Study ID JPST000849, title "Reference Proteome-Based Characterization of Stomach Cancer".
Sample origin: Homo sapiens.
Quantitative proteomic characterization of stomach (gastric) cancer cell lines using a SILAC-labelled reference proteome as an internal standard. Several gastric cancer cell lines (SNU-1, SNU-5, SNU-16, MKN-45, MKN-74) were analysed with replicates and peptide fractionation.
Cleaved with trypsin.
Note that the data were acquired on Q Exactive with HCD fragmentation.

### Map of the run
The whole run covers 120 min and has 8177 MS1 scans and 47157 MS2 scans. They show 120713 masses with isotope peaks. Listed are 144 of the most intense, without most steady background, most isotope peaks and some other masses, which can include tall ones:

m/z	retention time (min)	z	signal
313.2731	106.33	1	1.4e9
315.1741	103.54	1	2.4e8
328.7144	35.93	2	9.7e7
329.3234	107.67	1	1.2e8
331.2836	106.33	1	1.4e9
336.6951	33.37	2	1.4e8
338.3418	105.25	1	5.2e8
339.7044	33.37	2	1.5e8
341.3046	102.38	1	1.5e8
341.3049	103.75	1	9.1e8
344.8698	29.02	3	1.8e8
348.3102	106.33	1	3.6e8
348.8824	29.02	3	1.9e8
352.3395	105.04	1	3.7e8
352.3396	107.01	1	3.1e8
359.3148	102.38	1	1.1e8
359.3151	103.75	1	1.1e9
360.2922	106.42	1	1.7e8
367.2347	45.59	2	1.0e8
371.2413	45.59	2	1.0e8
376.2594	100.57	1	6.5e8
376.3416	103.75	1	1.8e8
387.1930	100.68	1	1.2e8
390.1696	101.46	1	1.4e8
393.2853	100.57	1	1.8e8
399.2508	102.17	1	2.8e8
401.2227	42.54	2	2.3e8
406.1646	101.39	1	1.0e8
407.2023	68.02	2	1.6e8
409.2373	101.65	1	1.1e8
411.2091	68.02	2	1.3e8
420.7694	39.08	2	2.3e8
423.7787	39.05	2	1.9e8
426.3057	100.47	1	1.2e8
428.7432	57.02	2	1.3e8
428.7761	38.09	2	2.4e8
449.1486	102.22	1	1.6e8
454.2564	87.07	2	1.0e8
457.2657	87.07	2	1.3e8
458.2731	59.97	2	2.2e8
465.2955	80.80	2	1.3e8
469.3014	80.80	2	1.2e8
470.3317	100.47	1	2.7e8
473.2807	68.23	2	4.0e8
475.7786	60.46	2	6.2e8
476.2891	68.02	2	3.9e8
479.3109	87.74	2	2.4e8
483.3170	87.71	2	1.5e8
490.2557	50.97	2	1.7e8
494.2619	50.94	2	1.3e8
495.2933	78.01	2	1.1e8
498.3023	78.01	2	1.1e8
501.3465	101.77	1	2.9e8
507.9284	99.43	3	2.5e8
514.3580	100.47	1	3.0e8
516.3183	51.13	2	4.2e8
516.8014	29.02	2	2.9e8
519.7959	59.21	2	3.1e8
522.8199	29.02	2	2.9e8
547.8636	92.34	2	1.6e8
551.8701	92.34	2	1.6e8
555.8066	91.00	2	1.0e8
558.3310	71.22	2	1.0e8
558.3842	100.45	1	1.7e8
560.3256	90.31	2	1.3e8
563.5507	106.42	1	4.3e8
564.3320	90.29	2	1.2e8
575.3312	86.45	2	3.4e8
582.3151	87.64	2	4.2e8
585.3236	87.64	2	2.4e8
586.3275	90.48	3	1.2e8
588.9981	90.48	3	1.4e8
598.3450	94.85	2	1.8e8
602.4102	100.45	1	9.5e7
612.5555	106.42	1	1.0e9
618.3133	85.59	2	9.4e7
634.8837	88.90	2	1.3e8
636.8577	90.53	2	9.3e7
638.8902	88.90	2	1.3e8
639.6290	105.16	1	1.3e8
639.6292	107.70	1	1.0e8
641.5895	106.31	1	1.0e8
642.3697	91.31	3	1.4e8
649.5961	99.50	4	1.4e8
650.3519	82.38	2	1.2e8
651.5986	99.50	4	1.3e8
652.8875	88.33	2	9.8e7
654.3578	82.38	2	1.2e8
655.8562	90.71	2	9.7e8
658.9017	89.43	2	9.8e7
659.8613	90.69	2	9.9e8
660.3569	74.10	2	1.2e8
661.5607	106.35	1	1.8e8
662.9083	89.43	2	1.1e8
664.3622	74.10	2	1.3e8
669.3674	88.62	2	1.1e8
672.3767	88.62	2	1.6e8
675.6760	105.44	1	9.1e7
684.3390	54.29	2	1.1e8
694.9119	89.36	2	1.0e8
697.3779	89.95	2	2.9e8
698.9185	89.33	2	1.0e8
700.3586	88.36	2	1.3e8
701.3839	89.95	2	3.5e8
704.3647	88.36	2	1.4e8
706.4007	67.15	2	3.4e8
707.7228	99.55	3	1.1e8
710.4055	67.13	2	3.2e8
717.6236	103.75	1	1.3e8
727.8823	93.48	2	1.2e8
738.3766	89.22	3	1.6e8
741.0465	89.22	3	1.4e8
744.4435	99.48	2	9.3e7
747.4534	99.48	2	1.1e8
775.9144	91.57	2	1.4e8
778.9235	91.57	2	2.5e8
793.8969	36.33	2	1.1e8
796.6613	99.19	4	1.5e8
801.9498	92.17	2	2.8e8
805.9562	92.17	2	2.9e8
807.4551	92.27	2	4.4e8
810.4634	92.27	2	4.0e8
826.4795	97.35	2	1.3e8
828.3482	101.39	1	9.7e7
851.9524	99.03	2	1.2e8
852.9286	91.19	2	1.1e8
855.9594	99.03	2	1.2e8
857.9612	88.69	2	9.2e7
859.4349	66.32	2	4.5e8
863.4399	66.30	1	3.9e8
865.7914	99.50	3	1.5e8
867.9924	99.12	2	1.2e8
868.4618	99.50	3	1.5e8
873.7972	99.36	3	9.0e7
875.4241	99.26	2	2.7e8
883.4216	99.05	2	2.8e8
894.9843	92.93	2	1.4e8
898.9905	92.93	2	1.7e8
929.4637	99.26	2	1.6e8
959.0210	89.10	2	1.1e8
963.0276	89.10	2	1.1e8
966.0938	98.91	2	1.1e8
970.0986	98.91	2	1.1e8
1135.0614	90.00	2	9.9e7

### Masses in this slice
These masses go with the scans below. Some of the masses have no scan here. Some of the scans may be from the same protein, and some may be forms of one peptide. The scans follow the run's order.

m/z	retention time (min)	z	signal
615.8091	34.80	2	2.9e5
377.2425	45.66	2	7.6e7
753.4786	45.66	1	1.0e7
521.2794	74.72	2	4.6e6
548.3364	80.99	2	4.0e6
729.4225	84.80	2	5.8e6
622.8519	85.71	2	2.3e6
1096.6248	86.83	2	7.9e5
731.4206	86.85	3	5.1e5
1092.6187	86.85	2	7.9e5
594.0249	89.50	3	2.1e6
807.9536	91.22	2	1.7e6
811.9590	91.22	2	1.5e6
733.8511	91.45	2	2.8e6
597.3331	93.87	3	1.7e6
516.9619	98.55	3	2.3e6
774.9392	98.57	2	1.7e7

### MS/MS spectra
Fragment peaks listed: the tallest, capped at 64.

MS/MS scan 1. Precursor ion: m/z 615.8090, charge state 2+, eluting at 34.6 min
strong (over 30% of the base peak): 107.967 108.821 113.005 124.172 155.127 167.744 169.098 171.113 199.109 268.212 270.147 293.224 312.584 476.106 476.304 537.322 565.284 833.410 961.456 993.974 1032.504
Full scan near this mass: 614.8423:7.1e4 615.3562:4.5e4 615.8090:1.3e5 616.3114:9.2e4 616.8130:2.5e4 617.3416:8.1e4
Peptide call: TPAQYDASELK(+8.01), 99%
Protein: Annexin A2 (ANXA2, P07355) (or a close relative)
Peak annotations: 155.127 -> y1 | 169.098 -> internal-PA | 171.113 -> a2 | 199.109 -> b2 | 268.212 -> y2 | 270.147 -> b3 | 537.322 -> y5-H2O | 565.284 -> y10^2 | 833.410 -> y7 | 961.456 -> y8 | 1032.504 -> y9

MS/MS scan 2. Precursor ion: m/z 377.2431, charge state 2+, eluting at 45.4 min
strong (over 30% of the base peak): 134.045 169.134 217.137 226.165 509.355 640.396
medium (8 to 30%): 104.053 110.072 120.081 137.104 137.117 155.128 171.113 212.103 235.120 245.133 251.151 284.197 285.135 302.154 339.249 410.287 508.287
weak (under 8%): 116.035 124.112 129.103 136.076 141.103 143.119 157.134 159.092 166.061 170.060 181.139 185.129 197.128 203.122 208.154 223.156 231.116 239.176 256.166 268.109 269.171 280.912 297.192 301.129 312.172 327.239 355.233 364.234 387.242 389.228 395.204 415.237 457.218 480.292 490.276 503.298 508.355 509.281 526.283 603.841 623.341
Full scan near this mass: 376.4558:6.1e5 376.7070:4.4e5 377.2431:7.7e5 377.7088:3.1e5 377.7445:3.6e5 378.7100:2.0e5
Peptide call: LMVALAK(+8.01), 99%
Protein: Annexin A2 (ANXA2, P07355) (or a close relative)
Peak annotations: 104.053 -> imm. M | 137.117 -> y1-H2O | 155.128 -> y1 | 208.154 -> y2-H2O | 217.137 -> a2 | 226.165 -> y2 | 245.133 -> b2 | 256.166 -> internal-ALA | 284.197 -> internal-VAL | 302.154 -> internal-MVA | 339.249 -> y3 | 355.233 -> internal-VALA | 387.242 -> a4 | 410.287 -> y4 | 415.237 -> b4 | 509.355 -> y5 | 640.396 -> y6

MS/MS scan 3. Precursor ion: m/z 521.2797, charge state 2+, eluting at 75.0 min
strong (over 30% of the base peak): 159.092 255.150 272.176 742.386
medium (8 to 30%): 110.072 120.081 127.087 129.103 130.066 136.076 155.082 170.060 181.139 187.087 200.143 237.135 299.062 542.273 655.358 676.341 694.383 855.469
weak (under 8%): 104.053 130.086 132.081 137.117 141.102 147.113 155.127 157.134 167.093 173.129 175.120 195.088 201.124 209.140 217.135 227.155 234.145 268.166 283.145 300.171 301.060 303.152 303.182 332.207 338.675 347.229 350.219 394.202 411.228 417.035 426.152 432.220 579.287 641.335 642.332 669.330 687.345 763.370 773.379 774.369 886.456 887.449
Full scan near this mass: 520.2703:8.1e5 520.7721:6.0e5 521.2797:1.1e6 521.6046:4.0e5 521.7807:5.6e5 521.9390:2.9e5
Peptide call: WISIMTER(+6.02), 99%
Protein: Annexin A2 (ANXA2, P07355) (or a close relative)
Peak annotations: 104.053 -> imm. M | 159.092 -> imm. W | 181.139 -> y1 | 272.176 -> a2 | 300.171 -> b2 | 394.202 -> y3-NH3 | 411.228 -> y3 | 542.273 -> y4 | 655.358 -> y5 | 742.386 -> y6 | 855.469 -> y7

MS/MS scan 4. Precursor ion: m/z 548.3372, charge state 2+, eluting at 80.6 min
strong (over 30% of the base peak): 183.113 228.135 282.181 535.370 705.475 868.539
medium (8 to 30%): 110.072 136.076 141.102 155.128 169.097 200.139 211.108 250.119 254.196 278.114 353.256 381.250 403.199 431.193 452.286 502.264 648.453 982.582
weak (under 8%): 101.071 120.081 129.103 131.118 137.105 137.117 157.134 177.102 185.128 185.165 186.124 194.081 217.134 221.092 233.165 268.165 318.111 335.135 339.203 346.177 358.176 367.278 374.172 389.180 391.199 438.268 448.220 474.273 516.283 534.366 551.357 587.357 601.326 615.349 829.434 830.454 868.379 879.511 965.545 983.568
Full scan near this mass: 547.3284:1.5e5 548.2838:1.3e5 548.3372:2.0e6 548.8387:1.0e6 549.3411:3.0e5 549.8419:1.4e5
Peptide call: LNYGIPAIVK(+8.01), 99%
Protein: Junction plakoglobin (JUP, P14923)
Peak annotations: 136.076 -> imm. Y | 137.117 -> y1-H2O | 141.102 -> internal-PA-CO | 155.128 -> y1 | 157.134 -> internal-AI-CO | 169.097 -> internal-PA | 185.128 -> internal-AI | 200.139 -> a2 | 211.108 -> b2-NH3 | 221.092 -> internal-YG | 228.135 -> b2 | 250.119 -> internal-NY-CO | 254.196 -> y2 | 268.165 -> internal-GIP | 278.114 -> internal-NY | 282.181 -> internal-IPA | 335.135 -> internal-NYG | 339.203 -> internal-GIPA | 367.278 -> y3 | 374.172 -> b3-NH3 | 381.250 -> internal-PAIV | 391.199 -> b3 | 431.193 -> b4-NH3 | 448.220 -> b4 | 535.370 -> y5 | 648.453 -> y6 | 705.475 -> y7 | 868.539 -> y8 | 982.582 -> y9

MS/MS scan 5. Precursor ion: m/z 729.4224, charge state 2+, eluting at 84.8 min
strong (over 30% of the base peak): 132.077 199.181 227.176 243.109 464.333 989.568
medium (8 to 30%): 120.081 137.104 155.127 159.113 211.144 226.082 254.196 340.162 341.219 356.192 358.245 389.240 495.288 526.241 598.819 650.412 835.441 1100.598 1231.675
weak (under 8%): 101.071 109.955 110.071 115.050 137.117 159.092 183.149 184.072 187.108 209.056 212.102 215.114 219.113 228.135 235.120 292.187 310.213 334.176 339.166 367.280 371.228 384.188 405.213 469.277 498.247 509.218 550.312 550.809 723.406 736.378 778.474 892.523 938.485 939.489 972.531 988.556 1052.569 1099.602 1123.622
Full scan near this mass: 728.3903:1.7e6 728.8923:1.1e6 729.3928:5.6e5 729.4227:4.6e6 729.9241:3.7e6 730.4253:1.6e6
Peptide call: LLNQPNQWPLVK(+8.01), 99%
Protein: Junction plakoglobin (JUP, P14923)
Peak annotations: 101.071 -> imm. Q | 137.117 -> y1-H2O | 155.127 -> y1 | 159.092 -> imm. W | 183.149 -> internal-PL-CO | 199.181 -> a2 | 211.144 -> internal-PL | 212.102 -> internal-PN | 215.114 -> internal-NQ-CO | 227.176 -> b2 | 228.135 -> internal-LN | 243.109 -> internal-NQ | 254.196 -> y2 | 310.213 -> internal-PLV | 340.162 -> internal-NQP | 341.219 -> b3 | 356.192 -> internal-LNQ | 367.280 -> y3 | 464.333 -> y4 | 469.277 -> b4 | 495.288 -> y8^2 | 526.241 -> internal-PNQW | 550.809 -> y9-NH3^2 | 650.412 -> y5 | 736.378 -> internal-PNQWPL | 778.474 -> y6 | 989.568 -> y8 | 1100.598 -> y9-NH3 | 1231.675 -> y10

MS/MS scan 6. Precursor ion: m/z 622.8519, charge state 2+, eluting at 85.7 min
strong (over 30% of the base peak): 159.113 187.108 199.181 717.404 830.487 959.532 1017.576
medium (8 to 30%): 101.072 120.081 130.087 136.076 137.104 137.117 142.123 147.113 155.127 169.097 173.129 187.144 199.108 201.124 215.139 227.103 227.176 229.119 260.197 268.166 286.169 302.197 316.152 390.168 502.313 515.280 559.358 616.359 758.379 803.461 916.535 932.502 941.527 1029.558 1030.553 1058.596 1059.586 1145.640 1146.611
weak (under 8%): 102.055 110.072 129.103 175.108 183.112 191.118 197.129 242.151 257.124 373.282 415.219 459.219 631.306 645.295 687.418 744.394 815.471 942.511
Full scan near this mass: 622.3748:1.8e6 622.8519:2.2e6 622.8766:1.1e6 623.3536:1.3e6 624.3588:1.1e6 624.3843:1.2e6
Peptide call: VSVELTNSLFK(+8.01), 99%
Protein: Junction plakoglobin (JUP, P14923)
Peak annotations: 102.055 -> imm. E | 120.081 -> imm. F | 137.117 -> y1-H2O | 155.127 -> y1 | 159.113 -> a2 | 169.097 -> b2-H2O | 187.108 -> b2 | 268.166 -> b3-H2O | 302.197 -> y2 | 316.152 -> internal-SVE | 415.219 -> b4 | 502.313 -> y4 | 616.359 -> y5 | 717.404 -> y6 | 830.487 -> y7 | 941.527 -> y8-H2O | 942.511 -> y8-NH3 | 959.532 -> y8 | 1058.596 -> y9 | 1145.640 -> y10

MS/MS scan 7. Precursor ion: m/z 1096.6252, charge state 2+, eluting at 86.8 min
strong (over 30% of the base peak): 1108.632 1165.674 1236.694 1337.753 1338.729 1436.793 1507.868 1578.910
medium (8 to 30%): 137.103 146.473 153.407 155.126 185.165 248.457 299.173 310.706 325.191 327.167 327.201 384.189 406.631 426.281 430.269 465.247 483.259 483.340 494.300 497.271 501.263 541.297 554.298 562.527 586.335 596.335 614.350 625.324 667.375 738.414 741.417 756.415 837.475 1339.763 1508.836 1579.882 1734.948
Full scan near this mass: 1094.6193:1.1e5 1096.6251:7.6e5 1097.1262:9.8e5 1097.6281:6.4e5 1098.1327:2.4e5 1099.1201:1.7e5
Peptide call: LSGTVGVAAVTAGPGLTNTVTAVK(+8.01), 90%
Protein: 2-hydroxyacyl-CoA lyase 2 (ILVBL, A1L0T0)
Peak annotations: 155.126 -> y1 | 299.173 -> internal-GVAA | 327.167 -> internal-TAGP | 327.201 -> internal-VGVA | 426.281 -> y4 | 483.259 -> internal-PGLTN | 497.271 -> b6-H2O | 596.335 -> b7-H2O | 614.350 -> b7 | 667.375 -> b8-H2O | 738.414 -> b9-H2O | 756.415 -> b9 | 837.475 -> b10-H2O | 1108.632 -> y11 | 1165.674 -> y12 | 1236.694 -> y13 | 1337.753 -> y14 | 1436.793 -> y15 | 1507.868 -> y16 | 1578.910 -> y17

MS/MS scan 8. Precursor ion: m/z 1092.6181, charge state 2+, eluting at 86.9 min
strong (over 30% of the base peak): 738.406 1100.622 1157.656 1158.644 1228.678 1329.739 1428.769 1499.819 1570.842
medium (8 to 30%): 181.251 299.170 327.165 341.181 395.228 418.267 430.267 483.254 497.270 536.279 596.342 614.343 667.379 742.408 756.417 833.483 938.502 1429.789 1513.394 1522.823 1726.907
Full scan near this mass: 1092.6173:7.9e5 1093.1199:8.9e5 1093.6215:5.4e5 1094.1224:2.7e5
Against scan 7, the neutral mass is about 8.01 Da lighter. Shared peaks include that scan's b7 and b9. Moved by the same mass: that scan's y4 to 418.267, y11 to 1100.622, y12 to 1157.656, y13 to 1228.678, y14 to 1329.739.
Peptide call: LSGTVGVAAVTAGPGLTNTVTAVK, 90%
Protein: 2-hydroxyacyl-CoA lyase 2 (ILVBL, A1L0T0)
Peak annotations: 299.170 -> internal-GVAA | 327.165 -> internal-TAGP | 341.181 -> b4-H2O | 418.267 -> y4 | 483.254 -> internal-PGLTN | 497.270 -> b6-H2O | 596.342 -> b7-H2O | 614.343 -> b7 | 667.379 -> b8-H2O | 738.406 -> b9-H2O | 756.417 -> b9 | 833.483 -> y8 | 1100.622 -> y11 | 1157.656 -> y12 | 1228.678 -> y13 | 1329.739 -> y14 | 1428.769 -> y15 | 1499.819 -> y16 | 1570.842 -> y17

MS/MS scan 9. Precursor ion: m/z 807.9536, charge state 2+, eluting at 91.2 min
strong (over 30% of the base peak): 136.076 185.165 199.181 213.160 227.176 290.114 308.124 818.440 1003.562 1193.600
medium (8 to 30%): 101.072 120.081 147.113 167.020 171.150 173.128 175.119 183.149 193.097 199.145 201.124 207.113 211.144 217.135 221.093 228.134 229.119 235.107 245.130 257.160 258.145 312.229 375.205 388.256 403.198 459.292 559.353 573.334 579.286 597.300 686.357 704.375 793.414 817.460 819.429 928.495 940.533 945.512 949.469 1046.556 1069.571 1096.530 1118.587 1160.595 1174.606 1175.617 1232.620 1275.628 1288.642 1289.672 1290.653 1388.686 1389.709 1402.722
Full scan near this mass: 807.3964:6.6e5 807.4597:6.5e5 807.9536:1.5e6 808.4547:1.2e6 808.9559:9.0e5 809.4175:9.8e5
Peptide call: LLLDNTQIMNALQK, 90%
Protein: Origin recognition complex subunit 4 (ORC4, O43929)
Peak annotations: 101.072 -> imm. Q | 147.113 -> y1 | 199.181 -> a2 | 227.176 -> b2 | 257.160 -> y2-H2O | 258.145 -> y2-NH3 | 388.256 -> y3 | 459.292 -> y4 | 573.334 -> y5 | 686.357 -> y12-NH3^2 | 704.375 -> y6 | 817.460 -> y7 | 928.495 -> y8-NH3 | 945.512 -> y8 | 1046.556 -> y9 | 1160.595 -> y10 | 1275.628 -> y11
Probably co-isolated: GYSIPFMGSDVSVVR/2 at m/z 807.40, with 175.119 -> y1 | 221.093 -> b2 | 308.124 -> b3 | 559.353 -> y5 | 818.440 -> y8 | 949.469 -> y9 | 1193.600 -> y11

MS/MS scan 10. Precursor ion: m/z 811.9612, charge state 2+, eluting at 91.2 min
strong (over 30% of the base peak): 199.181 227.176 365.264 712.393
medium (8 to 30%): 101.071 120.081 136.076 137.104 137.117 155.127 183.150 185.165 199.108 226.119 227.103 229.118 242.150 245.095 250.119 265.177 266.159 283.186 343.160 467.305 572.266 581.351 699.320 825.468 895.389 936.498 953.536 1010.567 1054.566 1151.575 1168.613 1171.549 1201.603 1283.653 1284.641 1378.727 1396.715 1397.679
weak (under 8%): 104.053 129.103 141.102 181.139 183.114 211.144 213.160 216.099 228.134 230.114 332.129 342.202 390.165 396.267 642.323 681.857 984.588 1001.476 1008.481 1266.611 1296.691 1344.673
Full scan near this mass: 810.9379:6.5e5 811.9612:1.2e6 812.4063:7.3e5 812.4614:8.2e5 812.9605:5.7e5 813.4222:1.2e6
Against scan 9, this peptide measures about 8.02 Da heavier. Shared peaks include scan 9's b2. Shifted by that mass: scan 9's y1 to 155.127, y3 to 396.267, y4 to 467.305, y5 to 581.351, y6 to 712.393.
Peptide call: LLLDNTQIMNALQK(+8.01), 90%
Protein: Origin recognition complex subunit 4 (ORC4, O43929)
Peak annotations: 101.071 -> imm. Q | 104.053 -> imm. M | 137.117 -> y1-H2O | 155.127 -> y1 | 199.181 -> a2 | 216.099 -> internal-NT | 227.176 -> b2 | 229.118 -> internal-LD | 230.114 -> internal-TQ | 242.150 -> internal-QI | 265.177 -> y2-H2O | 266.159 -> y2-NH3 | 283.186 -> y2 | 342.202 -> internal-LLD | 343.160 -> internal-LDN | 396.267 -> y3 | 467.305 -> y4 | 581.351 -> y5 | 642.323 -> y11^2 | 712.393 -> y6 | 825.468 -> y7 | 936.498 -> y8-NH3 | 953.536 -> y8 | 1054.566 -> y9 | 1151.575 -> y10-NH3 | 1168.613 -> y10 | 1266.611 -> y11-NH3 | 1283.653 -> y11 | 1378.727 -> y12-H2O | 1396.715 -> y12

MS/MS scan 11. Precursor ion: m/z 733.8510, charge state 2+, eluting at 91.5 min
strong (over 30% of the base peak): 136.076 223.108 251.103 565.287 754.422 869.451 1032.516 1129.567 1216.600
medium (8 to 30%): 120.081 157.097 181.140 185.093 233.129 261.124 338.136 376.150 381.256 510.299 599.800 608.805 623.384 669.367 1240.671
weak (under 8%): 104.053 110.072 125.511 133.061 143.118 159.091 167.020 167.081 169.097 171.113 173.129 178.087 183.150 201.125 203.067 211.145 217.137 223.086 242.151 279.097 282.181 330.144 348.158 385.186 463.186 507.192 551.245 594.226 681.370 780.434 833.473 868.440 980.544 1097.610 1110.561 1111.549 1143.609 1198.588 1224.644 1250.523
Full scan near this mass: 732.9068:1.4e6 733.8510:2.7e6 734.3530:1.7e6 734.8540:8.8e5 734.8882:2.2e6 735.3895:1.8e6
Peptide call: SYSPYDMLESIR(+6.02), 99%
Protein: Annexin A2 (ANXA2, P07355) (or a close relative)
Peak annotations: 104.053 -> imm. M | 136.076 -> imm. Y | 157.097 -> internal-SP-CO | 167.081 -> internal-SP-H2O | 173.129 -> internal-SI-CO | 181.140 -> y1 | 185.093 -> internal-SP | 201.125 -> internal-SI | 223.108 -> a2 | 233.129 -> internal-PY-CO | 251.103 -> b2 | 261.124 -> internal-PY | 279.097 -> internal-YD | 330.144 -> internal-YSP-H2O | 338.136 -> b3 | 348.158 -> internal-YSP | 376.150 -> internal-PYD | 381.256 -> y3 | 463.186 -> internal-SPYD | 507.192 -> internal-PYDM | 510.299 -> y4 | 565.287 -> y9^2 | 599.800 -> y10-H2O^2 | 608.805 -> y10^2 | 623.384 -> y5 | 754.422 -> y6 | 869.451 -> y7 | 1032.516 -> y8 | 1111.549 -> y9-H2O | 1129.567 -> y9 | 1198.588 -> y10-H2O | 1216.600 -> y10

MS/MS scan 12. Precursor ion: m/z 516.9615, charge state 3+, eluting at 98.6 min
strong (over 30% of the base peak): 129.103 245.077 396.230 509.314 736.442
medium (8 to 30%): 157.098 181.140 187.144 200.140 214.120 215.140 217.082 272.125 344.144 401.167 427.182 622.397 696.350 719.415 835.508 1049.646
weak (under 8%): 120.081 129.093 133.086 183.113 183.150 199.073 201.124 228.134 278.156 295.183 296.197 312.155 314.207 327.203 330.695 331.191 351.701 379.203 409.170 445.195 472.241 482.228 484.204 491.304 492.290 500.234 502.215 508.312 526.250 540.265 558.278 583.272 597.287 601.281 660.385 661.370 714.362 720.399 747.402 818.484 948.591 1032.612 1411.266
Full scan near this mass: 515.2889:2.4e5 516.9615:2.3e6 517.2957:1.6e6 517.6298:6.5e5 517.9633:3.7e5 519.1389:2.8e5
Peptide call: GVDEVTIVNILTNR(+6.02), 99%
Protein: Annexin A2 (ANXA2, P07355)
Peak annotations: 129.103 -> a2 | 157.098 -> b2 | 181.140 -> y1 | 183.113 -> internal-VT-H2O | 187.144 -> internal-TI-CO | 200.140 -> internal-NI-CO | 201.124 -> internal-VT | 214.120 -> internal-VN | 215.140 -> internal-TI | 217.082 -> internal-DE-CO | 228.134 -> internal-NI | 245.077 -> internal-DE | 272.125 -> b3 | 278.156 -> y2-NH3 | 295.183 -> y2 | 296.197 -> internal-VTI-H2O | 314.207 -> internal-VTI | 327.203 -> internal-IVN | 344.144 -> internal-VDE | 379.203 -> y3-NH3 | 396.230 -> y3 | 401.167 -> b4 | 445.195 -> internal-DEVT | 472.241 -> a5 | 482.228 -> b5-H2O | 491.304 -> y4-H2O | 492.290 -> y4-NH3 | 500.234 -> b5 | 509.314 -> y4 | 583.272 -> b6-H2O | 601.281 -> b6 | 622.397 -> y5 | 714.362 -> b7 | 719.415 -> y6-NH3 | 736.442 -> y6 | 818.484 -> y7-NH3 | 835.508 -> y7 | 948.591 -> y8 | 1032.612 -> y9-NH3 | 1049.646 -> y9

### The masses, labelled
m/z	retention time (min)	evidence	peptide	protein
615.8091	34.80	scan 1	TPAQYDASELK(+8.01)	ANXA2 (or a close relative)
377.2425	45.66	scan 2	LMVALAK(+8.01)	ANXA2 (or a close relative)
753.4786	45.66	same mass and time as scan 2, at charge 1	LMVALAK(+8.01)	ANXA2 (or a close relative)
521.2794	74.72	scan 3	WISIMTER(+6.02)	ANXA2 (or a close relative)
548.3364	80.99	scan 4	LNYGIPAIVK(+8.01)	JUP
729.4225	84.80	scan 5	LLNQPNQWPLVK(+8.01)	JUP
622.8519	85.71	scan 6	VSVELTNSLFK(+8.01)	JUP
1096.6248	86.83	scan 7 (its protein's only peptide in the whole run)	LSGTVGVAAVTAGPGLTNTVTAVK(+8.01)	ILVBL (rests on one peptide)
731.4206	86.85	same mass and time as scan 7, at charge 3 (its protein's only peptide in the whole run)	LSGTVGVAAVTAGPGLTNTVTAVK(+8.01)	ILVBL (rests on one peptide)
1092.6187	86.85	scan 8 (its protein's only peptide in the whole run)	LSGTVGVAAVTAGPGLTNTVTAVK	ILVBL (rests on one peptide)
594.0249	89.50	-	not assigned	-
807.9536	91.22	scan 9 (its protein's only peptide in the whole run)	LLLDNTQIMNALQK	ORC4 (rests on one peptide)
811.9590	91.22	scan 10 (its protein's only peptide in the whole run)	LLLDNTQIMNALQK(+8.01)	ORC4 (rests on one peptide)
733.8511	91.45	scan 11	SYSPYDMLESIR(+6.02)	ANXA2 (or a close relative)
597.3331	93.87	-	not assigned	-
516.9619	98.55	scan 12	GVDEVTIVNILTNR(+6.02)	ANXA2
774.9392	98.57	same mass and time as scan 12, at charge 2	GVDEVTIVNILTNR(+6.02)	ANXA2

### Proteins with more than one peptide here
- Scans 1, 2, 3, 11 and 12: 5 peptides of Annexin A2 (ANXA2, P07355). These scans cover residues 50-63, 105-115, 170-176, 213-220 and 234-245 of its 339 residues. 4 of the peptides could also come from a close relative.
- Scans 4, 5 and 6: 3 peptides of Junction plakoglobin (JUP, P14923). These scans cover residues 478-499 and 664-674 of its 745 residues.